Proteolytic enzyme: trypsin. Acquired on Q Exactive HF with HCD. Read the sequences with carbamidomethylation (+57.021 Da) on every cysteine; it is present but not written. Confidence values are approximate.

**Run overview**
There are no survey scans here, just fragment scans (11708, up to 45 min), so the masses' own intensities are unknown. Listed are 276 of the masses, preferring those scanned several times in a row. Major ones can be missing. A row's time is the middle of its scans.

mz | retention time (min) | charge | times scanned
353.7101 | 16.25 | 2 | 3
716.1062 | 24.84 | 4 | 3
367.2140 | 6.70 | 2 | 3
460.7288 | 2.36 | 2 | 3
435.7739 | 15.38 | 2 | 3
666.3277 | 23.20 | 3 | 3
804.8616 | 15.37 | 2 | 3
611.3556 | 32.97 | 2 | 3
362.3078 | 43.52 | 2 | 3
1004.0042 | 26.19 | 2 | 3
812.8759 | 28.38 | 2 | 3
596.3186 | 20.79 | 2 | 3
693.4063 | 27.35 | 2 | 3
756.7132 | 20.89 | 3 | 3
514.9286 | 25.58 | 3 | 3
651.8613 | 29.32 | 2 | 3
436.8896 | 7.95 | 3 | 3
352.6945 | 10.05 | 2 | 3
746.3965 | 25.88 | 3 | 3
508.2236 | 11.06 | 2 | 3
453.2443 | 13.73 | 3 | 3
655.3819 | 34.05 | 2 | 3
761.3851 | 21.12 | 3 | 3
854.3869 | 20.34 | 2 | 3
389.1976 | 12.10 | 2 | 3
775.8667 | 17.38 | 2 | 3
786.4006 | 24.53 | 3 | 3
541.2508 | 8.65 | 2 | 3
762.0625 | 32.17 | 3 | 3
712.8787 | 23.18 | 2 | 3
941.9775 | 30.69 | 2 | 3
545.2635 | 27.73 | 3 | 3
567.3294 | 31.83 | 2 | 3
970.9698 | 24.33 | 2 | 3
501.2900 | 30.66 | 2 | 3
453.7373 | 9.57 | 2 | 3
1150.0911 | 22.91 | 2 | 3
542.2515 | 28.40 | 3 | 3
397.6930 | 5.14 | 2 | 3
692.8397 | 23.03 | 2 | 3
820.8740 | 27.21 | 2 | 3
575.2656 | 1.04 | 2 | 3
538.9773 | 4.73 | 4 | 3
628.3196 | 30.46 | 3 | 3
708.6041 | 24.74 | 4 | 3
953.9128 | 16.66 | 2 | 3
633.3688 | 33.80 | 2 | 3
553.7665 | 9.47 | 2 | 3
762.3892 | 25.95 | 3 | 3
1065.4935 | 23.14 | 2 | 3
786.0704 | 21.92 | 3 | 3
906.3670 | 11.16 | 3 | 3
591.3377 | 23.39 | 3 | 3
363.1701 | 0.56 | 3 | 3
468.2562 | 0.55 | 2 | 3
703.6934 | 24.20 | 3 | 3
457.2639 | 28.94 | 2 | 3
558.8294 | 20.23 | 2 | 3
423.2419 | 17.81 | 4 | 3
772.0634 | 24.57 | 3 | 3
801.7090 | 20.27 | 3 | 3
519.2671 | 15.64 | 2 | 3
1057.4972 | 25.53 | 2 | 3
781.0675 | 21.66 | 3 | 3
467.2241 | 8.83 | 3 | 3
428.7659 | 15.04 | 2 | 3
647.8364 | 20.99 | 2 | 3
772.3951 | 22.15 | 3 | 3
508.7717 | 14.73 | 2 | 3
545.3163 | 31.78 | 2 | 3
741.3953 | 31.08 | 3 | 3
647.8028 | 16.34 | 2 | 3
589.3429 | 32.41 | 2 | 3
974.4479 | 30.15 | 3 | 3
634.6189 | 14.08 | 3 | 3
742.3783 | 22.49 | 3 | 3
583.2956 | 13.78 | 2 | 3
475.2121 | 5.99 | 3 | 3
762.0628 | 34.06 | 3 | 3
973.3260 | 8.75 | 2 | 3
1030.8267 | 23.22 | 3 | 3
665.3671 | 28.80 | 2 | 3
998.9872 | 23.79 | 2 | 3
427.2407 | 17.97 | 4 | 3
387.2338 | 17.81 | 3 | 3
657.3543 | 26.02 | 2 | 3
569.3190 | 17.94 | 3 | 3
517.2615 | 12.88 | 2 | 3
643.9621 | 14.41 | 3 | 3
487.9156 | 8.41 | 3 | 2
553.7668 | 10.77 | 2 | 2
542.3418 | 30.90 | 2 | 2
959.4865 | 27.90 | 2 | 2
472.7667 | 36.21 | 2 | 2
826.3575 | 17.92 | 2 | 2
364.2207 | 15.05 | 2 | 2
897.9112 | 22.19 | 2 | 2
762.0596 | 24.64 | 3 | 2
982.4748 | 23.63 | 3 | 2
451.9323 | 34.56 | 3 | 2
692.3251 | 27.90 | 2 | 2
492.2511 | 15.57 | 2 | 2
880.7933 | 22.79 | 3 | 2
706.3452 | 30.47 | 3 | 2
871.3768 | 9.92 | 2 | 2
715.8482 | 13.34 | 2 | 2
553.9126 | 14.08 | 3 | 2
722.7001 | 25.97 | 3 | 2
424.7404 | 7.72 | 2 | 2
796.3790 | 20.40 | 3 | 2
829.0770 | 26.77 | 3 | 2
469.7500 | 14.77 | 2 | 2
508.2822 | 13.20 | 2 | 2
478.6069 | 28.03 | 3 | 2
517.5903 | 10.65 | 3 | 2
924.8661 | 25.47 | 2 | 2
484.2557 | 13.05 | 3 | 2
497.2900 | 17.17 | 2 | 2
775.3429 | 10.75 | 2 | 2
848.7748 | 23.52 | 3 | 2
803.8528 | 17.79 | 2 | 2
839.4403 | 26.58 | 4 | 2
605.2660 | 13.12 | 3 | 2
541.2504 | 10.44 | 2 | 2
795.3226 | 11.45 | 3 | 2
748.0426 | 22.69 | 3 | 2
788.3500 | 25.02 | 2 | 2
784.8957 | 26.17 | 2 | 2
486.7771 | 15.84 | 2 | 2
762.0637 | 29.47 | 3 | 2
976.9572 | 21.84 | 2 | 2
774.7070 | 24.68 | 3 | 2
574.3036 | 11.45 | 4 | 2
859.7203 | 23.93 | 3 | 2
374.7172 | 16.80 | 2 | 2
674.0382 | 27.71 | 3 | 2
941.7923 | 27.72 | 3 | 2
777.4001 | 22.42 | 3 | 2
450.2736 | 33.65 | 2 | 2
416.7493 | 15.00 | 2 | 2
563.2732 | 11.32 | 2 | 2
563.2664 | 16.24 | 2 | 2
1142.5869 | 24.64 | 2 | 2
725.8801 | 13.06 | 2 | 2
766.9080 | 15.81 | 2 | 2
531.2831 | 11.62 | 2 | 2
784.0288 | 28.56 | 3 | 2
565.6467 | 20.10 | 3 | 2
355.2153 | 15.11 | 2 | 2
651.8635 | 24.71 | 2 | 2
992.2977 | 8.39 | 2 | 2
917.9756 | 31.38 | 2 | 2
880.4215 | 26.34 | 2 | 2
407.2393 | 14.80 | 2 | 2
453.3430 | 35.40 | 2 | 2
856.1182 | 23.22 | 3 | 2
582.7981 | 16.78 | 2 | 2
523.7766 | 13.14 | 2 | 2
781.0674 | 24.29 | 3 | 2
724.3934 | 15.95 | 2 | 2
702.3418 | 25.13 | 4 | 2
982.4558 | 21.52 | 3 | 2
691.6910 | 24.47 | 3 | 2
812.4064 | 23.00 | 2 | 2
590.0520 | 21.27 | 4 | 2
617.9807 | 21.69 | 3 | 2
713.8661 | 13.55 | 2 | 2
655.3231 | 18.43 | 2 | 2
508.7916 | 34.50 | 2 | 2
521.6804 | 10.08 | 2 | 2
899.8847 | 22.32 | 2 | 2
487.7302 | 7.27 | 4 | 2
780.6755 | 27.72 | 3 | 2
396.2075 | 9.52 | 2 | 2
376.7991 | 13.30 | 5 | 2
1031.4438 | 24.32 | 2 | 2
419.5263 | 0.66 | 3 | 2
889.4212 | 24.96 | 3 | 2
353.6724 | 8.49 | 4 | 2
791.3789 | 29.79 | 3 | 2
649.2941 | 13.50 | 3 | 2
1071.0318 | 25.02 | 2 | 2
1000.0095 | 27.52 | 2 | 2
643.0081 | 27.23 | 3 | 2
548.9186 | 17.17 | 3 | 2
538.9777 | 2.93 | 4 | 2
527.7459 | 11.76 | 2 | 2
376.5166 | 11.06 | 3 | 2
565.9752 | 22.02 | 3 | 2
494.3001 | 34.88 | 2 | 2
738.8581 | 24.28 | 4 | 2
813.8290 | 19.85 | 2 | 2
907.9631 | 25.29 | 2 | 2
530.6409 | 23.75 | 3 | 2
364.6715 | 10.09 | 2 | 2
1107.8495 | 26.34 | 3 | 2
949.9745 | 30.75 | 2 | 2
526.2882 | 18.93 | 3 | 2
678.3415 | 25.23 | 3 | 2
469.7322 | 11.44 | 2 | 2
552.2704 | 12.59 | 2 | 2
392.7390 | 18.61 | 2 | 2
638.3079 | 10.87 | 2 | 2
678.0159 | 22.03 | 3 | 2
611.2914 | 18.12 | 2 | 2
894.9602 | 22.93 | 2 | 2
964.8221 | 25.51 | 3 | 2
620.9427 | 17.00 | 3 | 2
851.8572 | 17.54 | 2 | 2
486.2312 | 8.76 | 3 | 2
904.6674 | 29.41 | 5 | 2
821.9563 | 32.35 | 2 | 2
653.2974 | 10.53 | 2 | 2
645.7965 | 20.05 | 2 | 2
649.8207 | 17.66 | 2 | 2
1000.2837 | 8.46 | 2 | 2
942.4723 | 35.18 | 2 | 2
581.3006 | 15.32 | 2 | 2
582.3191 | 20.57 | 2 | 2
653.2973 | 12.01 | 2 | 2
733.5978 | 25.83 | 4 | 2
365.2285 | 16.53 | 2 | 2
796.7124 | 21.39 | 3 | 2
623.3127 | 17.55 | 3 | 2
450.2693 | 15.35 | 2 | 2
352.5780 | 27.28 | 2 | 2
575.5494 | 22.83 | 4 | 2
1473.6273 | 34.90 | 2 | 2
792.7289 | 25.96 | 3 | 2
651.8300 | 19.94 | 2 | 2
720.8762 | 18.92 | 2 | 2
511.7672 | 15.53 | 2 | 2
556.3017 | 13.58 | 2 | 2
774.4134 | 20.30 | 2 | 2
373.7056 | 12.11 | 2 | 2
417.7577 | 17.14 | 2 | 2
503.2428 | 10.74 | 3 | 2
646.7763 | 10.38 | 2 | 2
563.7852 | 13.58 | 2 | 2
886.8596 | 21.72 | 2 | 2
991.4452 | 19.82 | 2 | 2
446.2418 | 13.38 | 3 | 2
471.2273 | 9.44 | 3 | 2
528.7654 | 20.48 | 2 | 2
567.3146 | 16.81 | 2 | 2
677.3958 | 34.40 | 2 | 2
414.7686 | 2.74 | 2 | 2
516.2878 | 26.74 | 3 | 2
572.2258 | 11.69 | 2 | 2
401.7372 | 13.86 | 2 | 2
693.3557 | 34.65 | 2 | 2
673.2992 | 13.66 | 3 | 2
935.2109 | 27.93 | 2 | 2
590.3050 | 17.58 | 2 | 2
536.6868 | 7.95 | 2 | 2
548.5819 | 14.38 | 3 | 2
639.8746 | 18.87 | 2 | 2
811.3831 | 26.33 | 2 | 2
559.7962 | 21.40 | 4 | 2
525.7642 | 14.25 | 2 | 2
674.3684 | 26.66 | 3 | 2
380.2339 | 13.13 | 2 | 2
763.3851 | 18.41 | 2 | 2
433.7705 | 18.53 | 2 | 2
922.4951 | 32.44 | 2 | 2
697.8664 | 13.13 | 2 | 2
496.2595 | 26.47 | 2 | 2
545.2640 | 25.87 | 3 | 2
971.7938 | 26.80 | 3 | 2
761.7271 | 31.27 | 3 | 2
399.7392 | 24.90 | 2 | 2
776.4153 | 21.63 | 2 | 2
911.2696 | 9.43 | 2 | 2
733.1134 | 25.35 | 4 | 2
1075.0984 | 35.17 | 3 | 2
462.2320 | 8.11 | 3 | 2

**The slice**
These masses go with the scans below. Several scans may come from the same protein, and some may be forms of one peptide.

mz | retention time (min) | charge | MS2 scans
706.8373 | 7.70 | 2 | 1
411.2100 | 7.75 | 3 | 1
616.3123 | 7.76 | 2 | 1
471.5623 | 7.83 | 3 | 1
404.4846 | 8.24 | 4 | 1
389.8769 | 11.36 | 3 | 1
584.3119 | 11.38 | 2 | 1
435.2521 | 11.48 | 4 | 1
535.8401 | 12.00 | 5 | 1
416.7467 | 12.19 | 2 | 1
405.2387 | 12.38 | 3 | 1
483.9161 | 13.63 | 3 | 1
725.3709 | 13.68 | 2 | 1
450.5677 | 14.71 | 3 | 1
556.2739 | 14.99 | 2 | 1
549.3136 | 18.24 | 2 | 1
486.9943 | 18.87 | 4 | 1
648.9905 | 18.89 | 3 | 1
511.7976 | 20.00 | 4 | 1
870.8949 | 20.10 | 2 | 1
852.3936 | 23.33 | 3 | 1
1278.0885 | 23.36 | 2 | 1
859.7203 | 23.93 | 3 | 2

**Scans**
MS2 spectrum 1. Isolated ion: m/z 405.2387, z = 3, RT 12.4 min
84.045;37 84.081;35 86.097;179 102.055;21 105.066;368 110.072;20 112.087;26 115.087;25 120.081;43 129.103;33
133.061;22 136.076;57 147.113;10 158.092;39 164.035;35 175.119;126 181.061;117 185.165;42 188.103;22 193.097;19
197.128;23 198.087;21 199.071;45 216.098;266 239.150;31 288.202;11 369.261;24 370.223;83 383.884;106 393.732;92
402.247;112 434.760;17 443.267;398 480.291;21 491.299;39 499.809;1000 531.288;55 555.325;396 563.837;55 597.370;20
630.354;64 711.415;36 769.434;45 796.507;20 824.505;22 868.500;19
Best match: SQIVRVEGGLR, probability 0.99
Fragment matches: 84.045 Imm-E-H2O; 86.097 Imm-L/I; 102.055 Imm-E; 112.087 Imm-R-NH3; 158.092 y1-NH3; 175.119 y1; 188.103 a2; 198.087 b2-H2O; 199.071 b2-NH3; 216.098 b2; 288.202 y2; 369.261 IVR internal; 393.732 y7++; 402.247 y4; 443.267 y8++; 491.299 y9-NH3++; 499.809 y9++; 531.288 y5; 555.325 y10-NH3++; 563.837 y10++; 630.354 y6; 769.434 y7-NH3; 868.500 y8-NH3

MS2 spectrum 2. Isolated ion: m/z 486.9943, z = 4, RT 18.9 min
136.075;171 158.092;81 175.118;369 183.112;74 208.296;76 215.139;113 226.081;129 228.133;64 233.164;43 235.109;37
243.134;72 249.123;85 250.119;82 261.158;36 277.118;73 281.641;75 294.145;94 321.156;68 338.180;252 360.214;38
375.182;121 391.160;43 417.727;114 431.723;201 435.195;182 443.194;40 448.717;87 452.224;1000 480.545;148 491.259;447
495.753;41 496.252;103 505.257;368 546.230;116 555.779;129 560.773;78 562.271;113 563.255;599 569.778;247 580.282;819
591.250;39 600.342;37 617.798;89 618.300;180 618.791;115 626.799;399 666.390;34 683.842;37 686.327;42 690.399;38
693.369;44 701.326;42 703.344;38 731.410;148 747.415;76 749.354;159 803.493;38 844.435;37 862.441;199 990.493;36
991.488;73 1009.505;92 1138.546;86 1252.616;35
Best match: FDKRSDLFENLQNYR, probability 0.99
Fragment matches: 136.075 Imm-Y; 158.092 y1-NH3; 175.118 y1; 228.133 NL internal; 233.164 LF-CO internal; 235.109 a2; 249.123 FE-CO internal; 261.158 LF internal; 277.118 FE internal; 321.156 y2-NH3; 338.180 y2; 375.182 b6++; 391.160 FEN internal; 431.723 b7++; 435.195 y3-NH3; 452.224 y3; 496.252 b8-H2O++; 505.257 b8++; 560.773 b9-H2O++; 562.271 y4-H2O; 563.255 y4-NH3; 569.778 b9++; 580.282 y4; 617.798 b10-H2O++; 626.799 b10++; 693.369 y5; 749.354 b6; 844.435 b7-H2O; 862.441 b7; 991.488 b8-H2O; 1009.505 b8; 1138.546 b9

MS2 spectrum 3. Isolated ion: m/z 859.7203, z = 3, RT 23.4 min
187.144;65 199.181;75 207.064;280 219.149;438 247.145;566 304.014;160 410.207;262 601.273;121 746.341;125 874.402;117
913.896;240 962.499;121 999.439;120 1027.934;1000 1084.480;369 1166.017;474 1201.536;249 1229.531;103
Best match: VFYLGGNPETEFPETQEEQQGR and a sodium ion in place of a proton (+21.982 Da), position not fixed by the fragments, probability 0.40; alternatively something else, probability 0.60
Fragment matches: 219.149 a2; 247.145 b2; 410.207 b3; 601.273 y10++; 746.341 y6; 874.402 y7; 913.896 y15++; 999.439 b9; 1027.934 y18++; 1084.480 y19++; 1166.017 y20++; 1201.536 y10; 1229.531 b11

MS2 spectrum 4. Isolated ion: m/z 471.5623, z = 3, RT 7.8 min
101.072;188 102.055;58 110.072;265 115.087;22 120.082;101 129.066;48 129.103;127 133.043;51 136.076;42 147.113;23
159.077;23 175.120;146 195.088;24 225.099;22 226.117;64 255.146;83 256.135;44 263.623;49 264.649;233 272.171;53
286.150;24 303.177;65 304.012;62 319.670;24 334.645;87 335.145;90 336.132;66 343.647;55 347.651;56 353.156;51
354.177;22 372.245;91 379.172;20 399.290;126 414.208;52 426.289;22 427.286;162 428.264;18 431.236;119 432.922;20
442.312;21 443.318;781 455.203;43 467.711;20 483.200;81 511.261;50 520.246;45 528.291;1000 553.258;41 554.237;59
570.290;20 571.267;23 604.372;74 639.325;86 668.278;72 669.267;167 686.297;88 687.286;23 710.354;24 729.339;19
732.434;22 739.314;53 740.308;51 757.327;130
Best match: QSHFADAQPQQR, probability 0.99
Fragment matches: 101.072 a1; 110.072 Imm-H; 120.082 Imm-F; 175.120 y1; 225.099 SH internal; 226.117 QP internal; 256.135 y4-NH3++; 264.649 y4++; 286.150 y2-NH3; 303.177 y2; 334.645 b6-H2O++; 335.145 b3-H2O; 336.132 b3-NH3; 343.647 b6++; 353.156 b3; 354.177 y9+++; 379.172 b7++; 414.208 y3-NH3; 431.236 y3; 483.200 b4-NH3; 511.261 y4-NH3; 528.291 y4; 553.258 b5-H2O; 554.237 b5-NH3; 571.267 b5; 639.325 y5-NH3; 668.278 b6-H2O; 669.267 b6-NH3; 686.297 b6; 710.354 y6-NH3; 729.339 a7; 739.314 b7-H2O; 740.308 b7-NH3; 757.327 b7

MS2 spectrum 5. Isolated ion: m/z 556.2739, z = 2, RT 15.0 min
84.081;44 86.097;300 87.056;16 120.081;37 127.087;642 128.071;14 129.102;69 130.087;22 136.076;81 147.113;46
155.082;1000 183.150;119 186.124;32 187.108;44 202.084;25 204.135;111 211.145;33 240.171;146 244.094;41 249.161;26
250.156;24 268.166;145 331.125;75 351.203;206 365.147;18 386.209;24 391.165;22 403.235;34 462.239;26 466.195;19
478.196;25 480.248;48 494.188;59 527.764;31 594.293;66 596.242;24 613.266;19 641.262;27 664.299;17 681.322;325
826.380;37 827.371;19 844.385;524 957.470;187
Best match: GPIYSNEFGK, probability 0.99
Fragment matches: 84.081 Imm-K-NH3; 86.097 Imm-L/I; 87.056 Imm-N; 120.081 Imm-F; 127.087 a2; 129.102 y1-H2O; 130.087 y1-NH3; 136.076 Imm-Y; 147.113 y1; 155.082 b2; 183.150 PI-CO internal; 186.124 y2-H2O; 187.108 y2-NH3; 202.084 SN internal; 204.135 y2; 211.145 PI internal; 240.171 a3; 244.094 NE internal; 250.156 b3-H2O; 268.166 b3; 331.125 SNE internal; 351.203 y3; 365.147 YSN internal; 391.165 NEF internal; 462.239 y4-H2O; 478.196 SNEF internal; 480.248 y4; 494.188 YSNE internal; 527.764 y9++; 594.293 y5; 664.299 y6-NH3; 681.322 y6; 826.380 y7-H2O; 844.385 y7; 957.470 y8

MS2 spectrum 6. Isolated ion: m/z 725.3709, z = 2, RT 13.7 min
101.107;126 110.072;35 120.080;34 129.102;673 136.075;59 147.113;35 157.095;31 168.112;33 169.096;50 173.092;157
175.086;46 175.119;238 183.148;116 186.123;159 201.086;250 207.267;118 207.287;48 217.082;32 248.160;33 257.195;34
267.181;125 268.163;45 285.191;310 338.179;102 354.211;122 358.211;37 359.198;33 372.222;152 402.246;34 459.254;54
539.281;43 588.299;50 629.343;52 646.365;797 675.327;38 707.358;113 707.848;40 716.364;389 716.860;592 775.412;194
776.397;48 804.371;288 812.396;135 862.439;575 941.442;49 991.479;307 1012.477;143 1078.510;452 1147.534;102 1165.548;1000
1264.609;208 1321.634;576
Best match: KGVSSESEPFNLR, probability 0.99
Fragment matches: 101.107 a1; 120.080 Imm-F; 129.102 GV-CO internal; 157.095 GV internal; 168.112 b2-H2O; 169.096 b2-NH3; 175.119 y1; 186.123 b2; 217.082 SE internal; 257.195 a3; 267.181 b3-H2O; 268.163 b3-NH3; 285.191 b3; 354.211 b4-H2O; 372.222 b4; 402.246 y3; 459.254 b5; 588.299 b6; 629.343 y5-NH3; 646.365 y5; 675.327 b7; 716.364 prec-H2O++; 716.860 prec-NH3++; 775.412 y6; 804.371 b8; 862.439 y7; 991.479 y8; 1078.510 y9; 1147.534 y10-H2O; 1165.548 y10; 1264.609 y11; 1321.634 y12

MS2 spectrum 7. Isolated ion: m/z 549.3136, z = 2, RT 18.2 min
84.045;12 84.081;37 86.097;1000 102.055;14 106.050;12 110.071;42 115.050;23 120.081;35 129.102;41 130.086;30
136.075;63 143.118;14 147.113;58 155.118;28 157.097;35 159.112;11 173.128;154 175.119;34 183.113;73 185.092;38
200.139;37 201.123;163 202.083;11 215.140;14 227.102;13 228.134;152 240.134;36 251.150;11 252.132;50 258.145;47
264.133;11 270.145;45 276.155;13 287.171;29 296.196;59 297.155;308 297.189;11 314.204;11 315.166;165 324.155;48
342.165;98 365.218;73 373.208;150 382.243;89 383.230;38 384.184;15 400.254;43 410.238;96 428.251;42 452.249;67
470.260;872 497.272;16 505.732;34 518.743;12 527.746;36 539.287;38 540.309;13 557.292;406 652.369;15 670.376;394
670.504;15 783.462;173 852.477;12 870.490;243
Best match: GGLSIISPPEK, probability 0.99
Fragment matches: 84.045 Imm-E-H2O; 84.081 Imm-K-NH3; 86.097 Imm-L/I; 102.055 Imm-E; 115.050 b2; 129.102 y1-H2O; 130.086 y1-NH3; 147.113 y1; 157.097 SP-CO internal; 173.128 LS-CO internal; 183.113 LS-H2O internal; 185.092 SP internal; 200.139 a3; 201.123 LS internal; 227.102 PE internal; 228.134 b3; 258.145 y2-H2O; 270.145 y5-H2O++; 276.155 y2; 287.171 a4; 297.155 b4-H2O; 315.166 b4; 324.155 PPE internal; 373.208 y3; 383.230 y7-H2O++; 400.254 a5; 410.238 b5-H2O; 428.251 b5; 452.249 y4-H2O; 470.260 y4; 539.287 y5-H2O; 540.309 prec-H2O++; 557.292 y5; 652.369 y6-H2O; 670.376 y6; 783.462 y7; 852.477 y8-H2O; 870.490 y8

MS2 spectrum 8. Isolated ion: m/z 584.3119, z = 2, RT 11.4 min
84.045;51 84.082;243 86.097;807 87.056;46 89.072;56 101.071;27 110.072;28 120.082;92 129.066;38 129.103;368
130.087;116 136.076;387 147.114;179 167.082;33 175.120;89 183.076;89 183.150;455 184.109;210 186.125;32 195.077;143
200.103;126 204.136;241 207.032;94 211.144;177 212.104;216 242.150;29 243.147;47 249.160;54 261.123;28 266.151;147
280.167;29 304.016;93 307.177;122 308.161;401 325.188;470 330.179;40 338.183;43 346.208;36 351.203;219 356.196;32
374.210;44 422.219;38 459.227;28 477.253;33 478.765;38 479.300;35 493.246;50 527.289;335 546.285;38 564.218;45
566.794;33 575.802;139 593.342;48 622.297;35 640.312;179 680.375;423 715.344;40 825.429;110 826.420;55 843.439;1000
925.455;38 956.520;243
Best match: NPIYSNKFGK, probability 0.99
Fragment matches: 84.082 Imm-K-NH3; 86.097 Imm-L/I; 87.056 a1; 120.082 Imm-F; 129.103 y1-H2O; 130.087 y1-NH3; 136.076 Imm-Y; 147.114 y1; 183.150 PI-CO internal; 184.109 a2; 186.125 y2-H2O; 195.077 b2-NH3; 204.136 y2; 211.144 PI internal; 212.104 b2; 243.147 NK internal; 307.177 b3-H2O; 308.161 b3-NH3; 325.188 b3; 330.179 SNK internal; 351.203 y3; 374.210 PIY internal; 422.219 y7++; 478.765 y8++; 479.300 y4; 493.246 YSNK internal; 527.289 y9++; 575.802 prec-NH3++; 593.342 y5; 680.375 y6; 825.429 y7-H2O; 826.420 y7-NH3; 843.439 y7; 956.520 y8

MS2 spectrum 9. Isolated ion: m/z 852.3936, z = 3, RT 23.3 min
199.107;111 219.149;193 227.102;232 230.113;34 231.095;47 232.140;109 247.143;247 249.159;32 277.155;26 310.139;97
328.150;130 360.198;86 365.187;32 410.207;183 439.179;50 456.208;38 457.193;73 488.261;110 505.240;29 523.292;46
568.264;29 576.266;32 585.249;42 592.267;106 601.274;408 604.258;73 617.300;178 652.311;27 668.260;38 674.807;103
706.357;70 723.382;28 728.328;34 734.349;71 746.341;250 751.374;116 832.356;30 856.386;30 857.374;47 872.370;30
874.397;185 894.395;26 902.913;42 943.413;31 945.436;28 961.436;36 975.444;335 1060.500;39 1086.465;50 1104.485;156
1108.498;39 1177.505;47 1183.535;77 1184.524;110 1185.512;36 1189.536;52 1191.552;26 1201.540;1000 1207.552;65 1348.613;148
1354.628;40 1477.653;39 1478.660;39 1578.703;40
Best match: VFYLGGNPETEFPETQEEQQGR, probability 0.99
Fragment matches: 199.107 PE-CO internal; 219.149 a2; 227.102 PE internal; 230.113 TQ internal; 231.095 ET internal; 232.140 y2; 247.143 b2; 249.159 YL-CO internal; 277.155 YL internal; 310.139 PET-H2O internal; 328.150 PET internal; 360.198 y3; 410.207 b3; 456.208 PETQ internal; 457.193 PETE internal; 488.261 y4; 523.292 b4; 585.249 PETQE internal; 592.267 y10-H2O++; 601.274 y10++; 604.258 PETEF internal; 617.300 y5; 674.807 y11++; 723.382 a7; 728.328 y6-H2O; 734.349 b7-NH3; 746.341 y6; 751.374 b7; 856.386 y7-H2O; 857.374 y7-NH3; 874.397 y7; 894.395 y15-NH3++; 975.444 y8; 1060.500 b10-H2O; 1086.465 y9-H2O; 1104.485 y9; 1183.535 y10-H2O; 1184.524 y10-NH3; 1189.536 b11-H2O; 1201.540 y10; 1207.552 b11; 1348.613 y11; 1354.628 b12; 1477.653 y12; 1478.660 y12 isotope; 1578.703 y13

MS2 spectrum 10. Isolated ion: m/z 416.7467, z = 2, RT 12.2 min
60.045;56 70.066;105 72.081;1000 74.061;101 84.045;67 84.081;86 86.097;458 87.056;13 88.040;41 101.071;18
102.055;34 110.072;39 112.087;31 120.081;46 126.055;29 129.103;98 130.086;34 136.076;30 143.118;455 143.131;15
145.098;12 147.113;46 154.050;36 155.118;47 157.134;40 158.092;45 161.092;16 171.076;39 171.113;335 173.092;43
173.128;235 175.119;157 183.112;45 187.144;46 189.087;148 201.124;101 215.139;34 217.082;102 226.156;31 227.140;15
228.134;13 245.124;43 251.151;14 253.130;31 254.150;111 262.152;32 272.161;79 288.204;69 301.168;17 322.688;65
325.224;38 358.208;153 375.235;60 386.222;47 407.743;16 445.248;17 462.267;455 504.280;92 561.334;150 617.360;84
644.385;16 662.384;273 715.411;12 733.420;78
Best match: VATVSLSR, probability 0.99
Fragment matches: 60.045 Imm-S; 72.081 Imm-V; 74.061 Imm-T; 86.097 Imm-L/I; 112.087 Imm-R-NH3; 143.118 a2; 145.098 AT-CO internal; 158.092 y1-NH3; 171.113 b2; 173.092 AT internal; 173.128 TV-CO internal; 175.119 y1; 183.112 TV-H2O internal; 201.124 TV internal; 245.124 y2-NH3; 254.150 b3-H2O; 262.152 y2; 272.161 b3; 322.688 y6-H2O++; 358.208 y3-NH3; 375.235 y3; 407.743 prec-H2O++; 462.267 y4; 561.334 y5; 662.384 y6; 715.411 y7-H2O; 733.420 y7

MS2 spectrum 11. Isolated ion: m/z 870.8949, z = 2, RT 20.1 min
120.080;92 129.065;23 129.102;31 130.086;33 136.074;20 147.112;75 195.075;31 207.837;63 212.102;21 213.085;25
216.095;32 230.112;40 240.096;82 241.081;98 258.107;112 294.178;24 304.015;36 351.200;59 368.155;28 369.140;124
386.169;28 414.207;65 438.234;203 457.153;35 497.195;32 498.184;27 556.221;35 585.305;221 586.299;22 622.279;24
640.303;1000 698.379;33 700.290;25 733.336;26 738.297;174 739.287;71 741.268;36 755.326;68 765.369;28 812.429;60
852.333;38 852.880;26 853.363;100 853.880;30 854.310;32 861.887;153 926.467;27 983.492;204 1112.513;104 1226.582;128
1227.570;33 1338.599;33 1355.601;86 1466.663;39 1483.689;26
Best match: QEQENEGNNIFSGFK, probability 0.99
Fragment matches: 120.080 Imm-F; 129.102 y1-H2O; 130.086 y1-NH3; 147.112 y1; 230.112 a2; 240.096 b2-H2O; 241.081 b2-NH3; 258.107 b2; 294.178 y2; 351.200 y3; 368.155 b3-H2O; 369.140 b3-NH3; 386.169 b3; 438.234 y4; 497.195 b4-H2O; 498.184 b4-NH3; 585.305 y5; 698.379 y6; 733.336 y13-H2O++; 741.268 b6-NH3; 812.429 y7; 861.887 prec-H2O++; 926.467 y8; 983.492 y9; 1226.582 y11; 1338.599 y12-NH3; 1355.601 y12; 1466.663 y13-NH3; 1483.689 y13

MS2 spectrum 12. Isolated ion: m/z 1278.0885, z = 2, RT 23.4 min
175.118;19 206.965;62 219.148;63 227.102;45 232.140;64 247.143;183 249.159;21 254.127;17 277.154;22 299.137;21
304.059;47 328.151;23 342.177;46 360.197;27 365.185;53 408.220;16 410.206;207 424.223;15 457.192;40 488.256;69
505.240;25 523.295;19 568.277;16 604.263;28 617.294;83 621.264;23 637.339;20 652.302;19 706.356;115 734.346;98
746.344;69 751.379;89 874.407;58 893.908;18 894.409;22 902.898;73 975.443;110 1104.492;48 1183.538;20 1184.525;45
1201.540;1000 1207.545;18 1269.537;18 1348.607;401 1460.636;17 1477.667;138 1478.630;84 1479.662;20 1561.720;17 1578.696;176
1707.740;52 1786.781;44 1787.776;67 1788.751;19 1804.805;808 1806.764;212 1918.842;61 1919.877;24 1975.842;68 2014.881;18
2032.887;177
Same neutral mass as scan 9, in a different charge state and at about the same time. Shared peaks include scan 9's y6, y7, y8, y9, y10, y11, y12 and y13.
Best match: VFYLGGNPETEFPETQEEQQGR, probability 0.99
Fragment matches: 175.118 y1; 219.148 a2; 227.102 PE internal; 232.140 y2; 247.143 b2; 249.159 YL-CO internal; 277.154 YL internal; 328.151 PET internal; 342.177 LGGN internal; 360.197 y3; 410.206 b3; 424.223 FYL internal; 457.192 PETE internal; 488.256 y4; 523.295 b4; 604.263 PETEF internal; 617.294 y5; 637.339 b6; 734.346 b7-NH3; 746.344 y6; 751.379 b7; 874.407 y7; 893.908 y15-H2O++; 894.409 y15-H2O++ isotope; 902.898 y15++; 975.443 y8; 1104.492 y9; 1183.538 y10-H2O; 1184.525 y10-NH3; 1201.540 y10; 1207.545 b11; 1348.607 y11; 1460.636 y12-NH3; 1477.667 y12; 1578.696 y13; 1707.740 y14; 1786.781 y15-H2O; 1787.776 y15-NH3; 1804.805 y15; 1918.842 y16; 1975.842 y17; 2014.881 y18-H2O; 2032.887 y18

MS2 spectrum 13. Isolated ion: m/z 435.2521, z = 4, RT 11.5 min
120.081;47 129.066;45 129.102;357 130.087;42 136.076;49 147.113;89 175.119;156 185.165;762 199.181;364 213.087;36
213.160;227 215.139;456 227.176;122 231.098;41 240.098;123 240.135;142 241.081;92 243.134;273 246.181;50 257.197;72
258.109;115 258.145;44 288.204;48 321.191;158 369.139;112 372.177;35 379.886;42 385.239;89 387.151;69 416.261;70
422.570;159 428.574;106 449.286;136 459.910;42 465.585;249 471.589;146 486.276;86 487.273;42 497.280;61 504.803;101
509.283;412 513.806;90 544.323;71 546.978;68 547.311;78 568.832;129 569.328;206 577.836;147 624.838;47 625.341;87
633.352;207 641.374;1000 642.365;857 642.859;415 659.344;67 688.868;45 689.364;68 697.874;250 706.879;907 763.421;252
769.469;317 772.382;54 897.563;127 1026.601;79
Best match: VLLEEQEKKPQQLR, probability 0.99
Fragment matches: 175.119 y1; 185.165 a2; 199.181 LL-CO internal; 213.160 b2; 215.139 LE-CO internal; 227.176 LL internal; 240.098 EQ-H2O internal; 240.135 EK-H2O internal; 243.134 LE internal; 257.197 KK internal; 258.109 EQ internal; 258.145 EK internal; 288.204 y2; 321.191 y5++; 369.139 EEQ-H2O internal; 372.177 LEE internal; 385.239 y6++; 387.151 EEQ internal; 416.261 y3; 428.574 y10+++; 449.286 y7++; 471.589 y11+++; 504.803 y8-H2O++; 509.283 y12+++; 513.806 y8++; 544.323 y4; 546.978 y13+++; 547.311 y13+++ isotope; 568.832 y9-H2O++; 569.328 y9-NH3++; 577.836 y9++; 633.352 y10-H2O++; 641.374 y5; 697.874 y11-H2O++; 706.879 y11++; 763.421 y12++; 769.469 y6; 897.563 y7; 1026.601 y8

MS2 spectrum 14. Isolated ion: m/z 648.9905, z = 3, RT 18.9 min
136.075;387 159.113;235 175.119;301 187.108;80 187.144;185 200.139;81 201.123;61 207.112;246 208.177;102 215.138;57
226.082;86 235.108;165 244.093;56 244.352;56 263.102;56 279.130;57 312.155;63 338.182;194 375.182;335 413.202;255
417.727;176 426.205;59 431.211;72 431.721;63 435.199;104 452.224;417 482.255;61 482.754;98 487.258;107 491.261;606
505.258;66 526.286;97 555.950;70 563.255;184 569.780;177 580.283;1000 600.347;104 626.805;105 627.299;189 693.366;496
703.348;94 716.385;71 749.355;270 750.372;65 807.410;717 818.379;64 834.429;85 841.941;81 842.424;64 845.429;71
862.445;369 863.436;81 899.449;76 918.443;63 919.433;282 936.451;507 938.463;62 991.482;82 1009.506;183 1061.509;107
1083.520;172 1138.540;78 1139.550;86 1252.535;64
The same neutral mass as scan 2, at another charge and at about the same time. Recurring here: scan 2's b9, b9++, b10++, y1, y2, y3, y4 and y5.
Best match: FDKRSDLFENLQNYR, probability 0.99
Fragment matches: 136.075 Imm-Y; 175.119 y1; 226.082 EN-H2O internal; 235.108 a2; 244.093 EN internal; 263.102 b2; 338.182 y2; 375.182 b6++; 431.721 b7++; 435.199 y3-NH3; 452.224 y3; 487.258 DKRS internal; 505.258 b8++; 563.255 y4-NH3; 569.780 b9++; 580.283 y4; 626.805 b10++; 693.366 y5; 749.355 b6; 807.410 y6; 841.941 y13++; 862.445 b7; 899.449 y14++; 918.443 y7-H2O; 919.433 y7-NH3; 936.451 y7; 1009.506 b8; 1083.520 y8; 1138.540 b9; 1139.550 b9 isotope

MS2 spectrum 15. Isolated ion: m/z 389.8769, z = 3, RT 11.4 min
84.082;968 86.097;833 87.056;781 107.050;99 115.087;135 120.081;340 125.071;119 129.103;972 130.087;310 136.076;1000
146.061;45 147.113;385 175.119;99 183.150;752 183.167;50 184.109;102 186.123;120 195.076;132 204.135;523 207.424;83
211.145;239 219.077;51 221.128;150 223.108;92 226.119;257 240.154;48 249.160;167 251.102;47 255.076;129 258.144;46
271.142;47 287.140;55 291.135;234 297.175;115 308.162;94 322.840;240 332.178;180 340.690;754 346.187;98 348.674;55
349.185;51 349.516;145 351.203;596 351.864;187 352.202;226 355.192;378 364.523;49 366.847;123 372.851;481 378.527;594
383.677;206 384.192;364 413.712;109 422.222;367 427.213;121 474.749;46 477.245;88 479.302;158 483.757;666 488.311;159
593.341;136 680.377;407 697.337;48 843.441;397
Same neutral mass as scan 8, at another charge and at about the same time. The peaks in common include scan 8's y1, y2, y3, y4, y5, y6, y7 and y7++.
Best match: NPIYSNKFGK, probability 0.99
Fragment matches: 84.082 Imm-K-NH3; 86.097 Imm-L/I; 87.056 a1; 120.081 Imm-F; 129.103 y1-H2O; 130.087 y1-NH3; 136.076 Imm-Y; 147.113 y1; 183.150 PI-CO internal; 184.109 a2; 186.123 y2-H2O; 195.076 b2-NH3; 204.135 y2; 211.145 PI internal; 223.108 YS-CO internal; 240.154 y4++; 251.102 YS internal; 297.175 y5++; 308.162 b3-NH3; 332.178 y6-NH3++; 340.690 y6++; 351.203 y3; 351.864 y9+++; 413.712 y7-NH3++; 422.222 y7++; 477.245 SNKF internal; 479.302 y4; 593.341 y5; 680.377 y6; 843.441 y7

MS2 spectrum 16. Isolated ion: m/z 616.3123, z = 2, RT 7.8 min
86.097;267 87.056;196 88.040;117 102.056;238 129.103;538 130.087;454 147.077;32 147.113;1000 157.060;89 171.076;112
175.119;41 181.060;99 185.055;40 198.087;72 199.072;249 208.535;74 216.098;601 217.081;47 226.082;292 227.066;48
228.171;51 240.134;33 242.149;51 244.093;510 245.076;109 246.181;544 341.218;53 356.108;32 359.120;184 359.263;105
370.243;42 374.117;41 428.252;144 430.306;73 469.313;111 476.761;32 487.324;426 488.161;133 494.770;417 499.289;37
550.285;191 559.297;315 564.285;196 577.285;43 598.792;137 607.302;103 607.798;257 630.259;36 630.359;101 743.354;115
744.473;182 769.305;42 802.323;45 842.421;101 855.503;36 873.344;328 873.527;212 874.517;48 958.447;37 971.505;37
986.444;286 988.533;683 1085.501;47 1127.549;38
Best match: NEDEEKGAIVK, probability 0.99
Fragment matches: 86.097 Imm-L/I; 87.056 a1; 88.040 Imm-D; 102.056 Imm-E; 129.103 y1-H2O; 130.087 y1-NH3; 147.113 y1; 216.098 a2; 217.081 ED-CO internal; 226.082 b2-H2O; 227.066 b2-NH3; 228.171 y2-H2O; 242.149 GAI internal; 244.093 b2; 245.076 ED internal; 246.181 y2; 341.218 GAIV internal; 356.108 EDE-H2O internal; 359.120 b3; 359.263 y3; 370.243 KGAI internal; 374.117 EDE internal; 428.252 y8-H2O++; 430.306 y4; 487.324 y5; 488.161 b4; 494.770 y9++; 550.285 y10-H2O++; 559.297 y10++; 607.302 prec-H2O++; 607.798 prec-NH3++; 744.473 y7; 802.323 b7; 855.503 y8-H2O; 958.447 a9; 971.505 y9-NH3; 986.444 b9; 988.533 y9; 1085.501 b10

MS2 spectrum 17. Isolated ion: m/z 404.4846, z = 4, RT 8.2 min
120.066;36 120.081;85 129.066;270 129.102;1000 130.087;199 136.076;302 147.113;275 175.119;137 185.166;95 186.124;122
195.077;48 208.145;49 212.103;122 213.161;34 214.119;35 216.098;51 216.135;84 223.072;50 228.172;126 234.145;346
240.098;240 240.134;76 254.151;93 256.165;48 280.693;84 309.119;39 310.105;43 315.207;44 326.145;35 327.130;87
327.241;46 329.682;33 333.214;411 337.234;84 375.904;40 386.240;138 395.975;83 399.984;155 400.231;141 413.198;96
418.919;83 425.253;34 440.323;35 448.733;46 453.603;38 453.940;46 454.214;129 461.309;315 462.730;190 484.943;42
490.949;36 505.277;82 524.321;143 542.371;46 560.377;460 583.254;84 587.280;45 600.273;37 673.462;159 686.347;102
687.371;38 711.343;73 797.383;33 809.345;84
Best match: QQSQEKNVIVKVSK, probability 0.99
Fragment matches: 129.102 y1-H2O; 130.087 y1-NH3; 147.113 y1; 185.166 VI-CO internal; 186.124 NV-CO internal; 213.161 VI internal; 214.119 NV internal; 216.098 QS internal; 216.135 y2-H2O; 228.172 VK internal; 234.145 y2; 240.098 b2-NH3; 280.693 y5++; 315.207 y3-H2O; 326.145 b3-H2O; 327.130 b3-NH3; 327.241 VKV internal; 333.214 y3; 337.234 y6++; 399.984 prec-H2O++++; 400.231 prec-NH3++++; 413.198 b7-H2O++; 440.323 VIVK internal; 453.603 y12+++; 453.940 y12+++ isotope; 461.309 y4; 462.730 b8-H2O++; 542.371 y5-H2O; 560.377 y5; 673.462 y6; 711.343 b6-H2O

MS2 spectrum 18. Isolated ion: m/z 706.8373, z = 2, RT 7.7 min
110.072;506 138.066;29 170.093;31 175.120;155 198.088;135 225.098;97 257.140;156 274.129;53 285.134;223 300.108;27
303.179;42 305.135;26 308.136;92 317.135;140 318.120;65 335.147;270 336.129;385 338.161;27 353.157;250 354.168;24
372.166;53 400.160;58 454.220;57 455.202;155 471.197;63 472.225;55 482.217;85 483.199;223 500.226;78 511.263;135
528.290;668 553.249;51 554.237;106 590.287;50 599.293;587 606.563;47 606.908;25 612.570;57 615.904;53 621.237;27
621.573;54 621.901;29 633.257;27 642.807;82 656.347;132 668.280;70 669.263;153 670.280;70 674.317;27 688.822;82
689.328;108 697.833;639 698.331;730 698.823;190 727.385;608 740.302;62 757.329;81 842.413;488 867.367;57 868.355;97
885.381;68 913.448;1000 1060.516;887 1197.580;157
The same neutral mass as scan 4, in a different charge state and at about the same time. The peaks in common include scan 4's b3, b7, y1, y2 and y4.
Best match: QSHFADAQPQQR, probability 0.99
Fragment matches: 110.072 Imm-H; 175.120 y1; 198.088 b2-H2O; 225.098 SH internal; 257.140 HF-CO internal; 285.134 HF internal; 303.179 y2; 335.147 b3-H2O; 336.129 b3-NH3; 353.157 b3; 372.166 SHF internal; 471.197 HFAD internal; 482.217 b4-H2O; 483.199 b4-NH3; 500.226 b4; 511.263 y4-NH3; 528.290 y4; 553.249 b5-H2O; 554.237 b5-NH3; 590.287 y10-H2O++; 599.293 y10++; 642.807 y11++; 656.347 y5; 668.280 b6-H2O; 669.263 b6-NH3; 697.833 prec-H2O++; 698.331 prec-NH3++; 727.385 y6; 740.302 b7-NH3; 757.329 b7; 842.413 y7; 867.367 b8-H2O; 868.355 b8-NH3; 885.381 b8; 913.448 y8; 1060.516 y9; 1197.580 y10

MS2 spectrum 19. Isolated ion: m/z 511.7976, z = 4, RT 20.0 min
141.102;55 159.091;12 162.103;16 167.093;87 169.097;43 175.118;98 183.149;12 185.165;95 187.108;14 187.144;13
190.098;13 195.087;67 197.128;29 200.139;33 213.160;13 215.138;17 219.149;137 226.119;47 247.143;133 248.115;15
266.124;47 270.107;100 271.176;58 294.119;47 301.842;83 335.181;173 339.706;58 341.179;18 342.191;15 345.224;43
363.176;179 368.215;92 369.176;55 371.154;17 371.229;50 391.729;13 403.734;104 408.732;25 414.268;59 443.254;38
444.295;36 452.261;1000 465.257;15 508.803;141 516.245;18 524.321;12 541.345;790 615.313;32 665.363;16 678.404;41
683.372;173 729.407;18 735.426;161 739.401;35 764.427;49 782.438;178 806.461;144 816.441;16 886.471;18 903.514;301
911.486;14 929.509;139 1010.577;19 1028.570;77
Best match: AKLTPGDVFVIPAGHPVAVR, probability 0.99
Fragment matches: 141.102 PA-CO internal; 167.093 GH-CO internal; 169.097 PA internal; 175.118 y1; 185.165 VI-CO internal; 187.144 LT-CO internal; 195.087 GH internal; 197.128 PV internal; 200.139 b2; 213.160 VI internal; 215.138 LT internal; 219.149 VF-CO internal; 226.119 PAG internal; 247.143 VF internal; 266.124 AGH internal; 270.107 PGD internal; 271.176 y5++; 301.842 y9+++; 339.706 y6++; 342.191 b7++; 345.224 y3; 363.176 PAGH internal; 368.215 y7++; 369.176 PGDV internal; 371.154 TPGD internal; 403.734 y8++; 414.268 b4; 444.295 y4; 452.261 y9++; 465.257 b9++; 508.803 y10++; 516.245 PGDVF internal; 524.321 y5-NH3; 541.345 y5; 615.313 PGDVFV internal; 665.363 b7-H2O; 678.404 y6; 683.372 b7; 735.426 y7; 764.427 b8-H2O; 782.438 b8; 806.461 y8; 903.514 y9; 929.509 b9; 1028.570 b10

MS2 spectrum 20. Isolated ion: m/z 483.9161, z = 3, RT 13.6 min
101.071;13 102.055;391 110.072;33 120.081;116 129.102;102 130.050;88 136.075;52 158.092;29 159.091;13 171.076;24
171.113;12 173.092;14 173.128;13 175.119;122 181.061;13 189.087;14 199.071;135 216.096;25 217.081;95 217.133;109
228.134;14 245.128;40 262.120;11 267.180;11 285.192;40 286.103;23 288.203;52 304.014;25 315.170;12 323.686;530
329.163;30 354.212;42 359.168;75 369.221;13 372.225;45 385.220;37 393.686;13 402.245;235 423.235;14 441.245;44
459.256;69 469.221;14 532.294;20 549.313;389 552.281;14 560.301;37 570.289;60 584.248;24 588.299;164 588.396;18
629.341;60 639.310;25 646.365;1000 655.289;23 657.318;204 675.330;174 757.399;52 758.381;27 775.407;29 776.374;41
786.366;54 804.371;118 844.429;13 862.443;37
The same neutral mass as scan 6, at another charge and at about the same time. Recurring here: that scan's b6, b7, b8, y1, y3, y5, y6 and y7.
Best match: KGVSSESEPFNLR, probability 0.99
Fragment matches: 102.055 Imm-E; 120.081 Imm-F; 158.092 y1-NH3; 175.119 y1; 189.087 SE-CO internal; 199.071 SE-H2O internal; 217.081 SE internal; 217.133 PF-CO internal; 228.134 NL internal; 245.128 PF internal; 262.120 FN internal; 267.180 b3-H2O; 285.192 b3; 288.203 y2; 315.170 y5-NH3++; 323.686 y5++; 329.163 b7-H2O++; 354.212 b4-H2O; 359.168 PFN internal; 372.225 b4; 385.220 y3-NH3; 393.686 b8-H2O++; 402.245 y3; 441.245 b5-H2O; 459.256 b5; 549.313 y4; 560.301 a6; 570.289 b6-H2O; 588.299 b6; 629.341 y5-NH3; 646.365 y5; 657.318 b7-H2O; 675.330 b7; 757.399 y6-H2O; 758.381 y6-NH3; 775.407 y6; 776.374 a8; 786.366 b8-H2O; 804.371 b8; 844.429 y7-H2O; 862.443 y7

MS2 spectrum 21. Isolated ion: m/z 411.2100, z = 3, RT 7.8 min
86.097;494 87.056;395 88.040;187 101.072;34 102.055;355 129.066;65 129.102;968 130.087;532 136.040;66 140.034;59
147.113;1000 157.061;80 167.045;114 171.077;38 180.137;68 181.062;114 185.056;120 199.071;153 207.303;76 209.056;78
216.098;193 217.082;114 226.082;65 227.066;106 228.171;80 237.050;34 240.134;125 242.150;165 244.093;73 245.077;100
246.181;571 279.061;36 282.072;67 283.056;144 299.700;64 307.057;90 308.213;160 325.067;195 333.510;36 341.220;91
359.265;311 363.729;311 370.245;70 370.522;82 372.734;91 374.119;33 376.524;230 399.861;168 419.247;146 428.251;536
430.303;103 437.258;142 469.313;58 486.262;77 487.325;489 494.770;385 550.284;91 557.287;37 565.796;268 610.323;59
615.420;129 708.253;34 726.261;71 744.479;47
The same neutral mass as scan 16, in a different charge state and at about the same time. Shared peaks include that scan's b2, y1, y2, y3, y4, y5 and y9++.
Best match: NEDEEKGAIVK, probability 0.99
Fragment matches: 86.097 Imm-L/I; 87.056 a1; 88.040 Imm-D; 101.072 GA-CO internal; 102.055 Imm-E; 129.066 GA internal; 129.102 y1-H2O; 130.087 y1-NH3; 147.113 y1; 180.137 y3++; 216.098 a2; 217.082 ED-CO internal; 226.082 b2-H2O; 227.066 b2-NH3; 228.171 y2-H2O; 242.150 GAI internal; 244.093 b2; 245.077 ED internal; 246.181 y2; 299.700 y6-NH3++; 308.213 y6++; 341.220 GAIV internal; 359.265 y3; 363.729 y7-H2O++; 370.245 KGAI internal; 372.734 y7++; 374.119 EDE internal; 428.251 y8-H2O++; 430.303 y4; 437.258 y8++; 486.262 y9-NH3++; 487.325 y5; 494.770 y9++; 550.284 y10-H2O++; 615.420 y6

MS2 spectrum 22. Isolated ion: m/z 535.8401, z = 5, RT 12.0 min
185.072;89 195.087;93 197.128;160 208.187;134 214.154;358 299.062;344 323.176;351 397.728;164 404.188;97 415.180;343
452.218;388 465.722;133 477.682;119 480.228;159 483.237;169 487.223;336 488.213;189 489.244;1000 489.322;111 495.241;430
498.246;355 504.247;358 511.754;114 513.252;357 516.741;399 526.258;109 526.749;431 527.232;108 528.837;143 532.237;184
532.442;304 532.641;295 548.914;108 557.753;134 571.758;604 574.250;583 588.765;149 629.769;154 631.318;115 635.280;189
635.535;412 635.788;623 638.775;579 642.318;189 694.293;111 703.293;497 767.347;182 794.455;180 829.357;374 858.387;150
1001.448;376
Best match: HGEWRPSYEKEEDEEEGQRER, probability 0.90
Fragment matches: 195.087 b2; 323.176 y5++; 452.218 y7++; 516.741 y8++; 532.237 prec-H2O^5; 532.442 prec-NH3^5; 532.641 prec-NH3^5 isotope; 571.758 b9++; 574.250 y9++; 629.769 y10-H2O++; 638.775 y10++; 694.293 y11-H2O++; 703.293 y11++; 767.347 y12++

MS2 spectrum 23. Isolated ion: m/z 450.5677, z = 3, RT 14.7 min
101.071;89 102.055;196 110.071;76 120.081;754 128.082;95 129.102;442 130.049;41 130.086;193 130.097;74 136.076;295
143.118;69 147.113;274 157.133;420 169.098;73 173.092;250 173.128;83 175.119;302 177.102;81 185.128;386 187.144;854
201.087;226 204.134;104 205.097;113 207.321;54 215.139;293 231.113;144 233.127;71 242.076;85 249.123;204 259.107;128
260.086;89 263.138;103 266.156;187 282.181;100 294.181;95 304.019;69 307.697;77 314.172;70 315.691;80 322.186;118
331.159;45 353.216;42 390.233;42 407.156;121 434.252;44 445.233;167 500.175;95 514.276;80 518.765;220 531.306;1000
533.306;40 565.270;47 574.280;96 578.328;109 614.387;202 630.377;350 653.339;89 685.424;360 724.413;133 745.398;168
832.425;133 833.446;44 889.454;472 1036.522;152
Best match: IAEFGSDVPMKR, probability 0.99
Fragment matches: 102.055 Imm-E; 120.081 Imm-F; 157.133 a2; 173.092 AE-CO internal; 175.119 y1; 177.102 FG-CO internal; 185.128 b2; 201.087 AE internal; 205.097 FG internal; 242.076 GSD-H2O internal; 260.086 GSD internal; 266.156 y4++; 314.172 b3; 315.691 y5++; 407.156 FGSD internal; 434.252 y3; 445.233 y8++; 514.276 y4-NH3; 518.765 y9++; 531.306 y4; 574.280 y10-H2O++; 630.377 y5; 745.398 y6; 832.425 y7; 889.454 y8; 1036.522 y9

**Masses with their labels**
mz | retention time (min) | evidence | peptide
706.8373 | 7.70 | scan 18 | QSHFADAQPQQR
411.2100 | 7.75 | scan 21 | NEDEEKGAIVK
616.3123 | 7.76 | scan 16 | NEDEEKGAIVK
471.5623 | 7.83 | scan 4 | QSHFADAQPQQR
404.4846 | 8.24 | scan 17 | QQSQEKNVIVKVSK
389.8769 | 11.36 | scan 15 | NPIYSNKFGK
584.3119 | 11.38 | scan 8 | NPIYSNKFGK
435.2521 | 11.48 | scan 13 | VLLEEQEKKPQQLR
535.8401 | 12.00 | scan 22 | HGEWRPSYEKEEDEEEGQRER
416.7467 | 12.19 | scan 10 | VATVSLSR
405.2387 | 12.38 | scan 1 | SQIVRVEGGLR
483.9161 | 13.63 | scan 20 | KGVSSESEPFNLR
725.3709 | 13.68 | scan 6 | KGVSSESEPFNLR
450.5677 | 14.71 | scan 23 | IAEFGSDVPMKR
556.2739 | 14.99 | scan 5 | GPIYSNEFGK
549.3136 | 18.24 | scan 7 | GGLSIISPPEK
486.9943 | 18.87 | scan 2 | FDKRSDLFENLQNYR
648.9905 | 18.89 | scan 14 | FDKRSDLFENLQNYR
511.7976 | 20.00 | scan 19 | AKLTPGDVFVIPAGHPVAVR
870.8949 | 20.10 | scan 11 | QEQENEGNNIFSGFK
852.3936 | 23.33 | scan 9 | VFYLGGNPETEFPETQEEQQGR
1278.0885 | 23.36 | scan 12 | VFYLGGNPETEFPETQEEQQGR
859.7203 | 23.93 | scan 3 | VFYLGGNPETEFPETQEEQQGR and a sodium ion in place of a proton (+21.982 Da), position not fixed by the fragments (only a guess)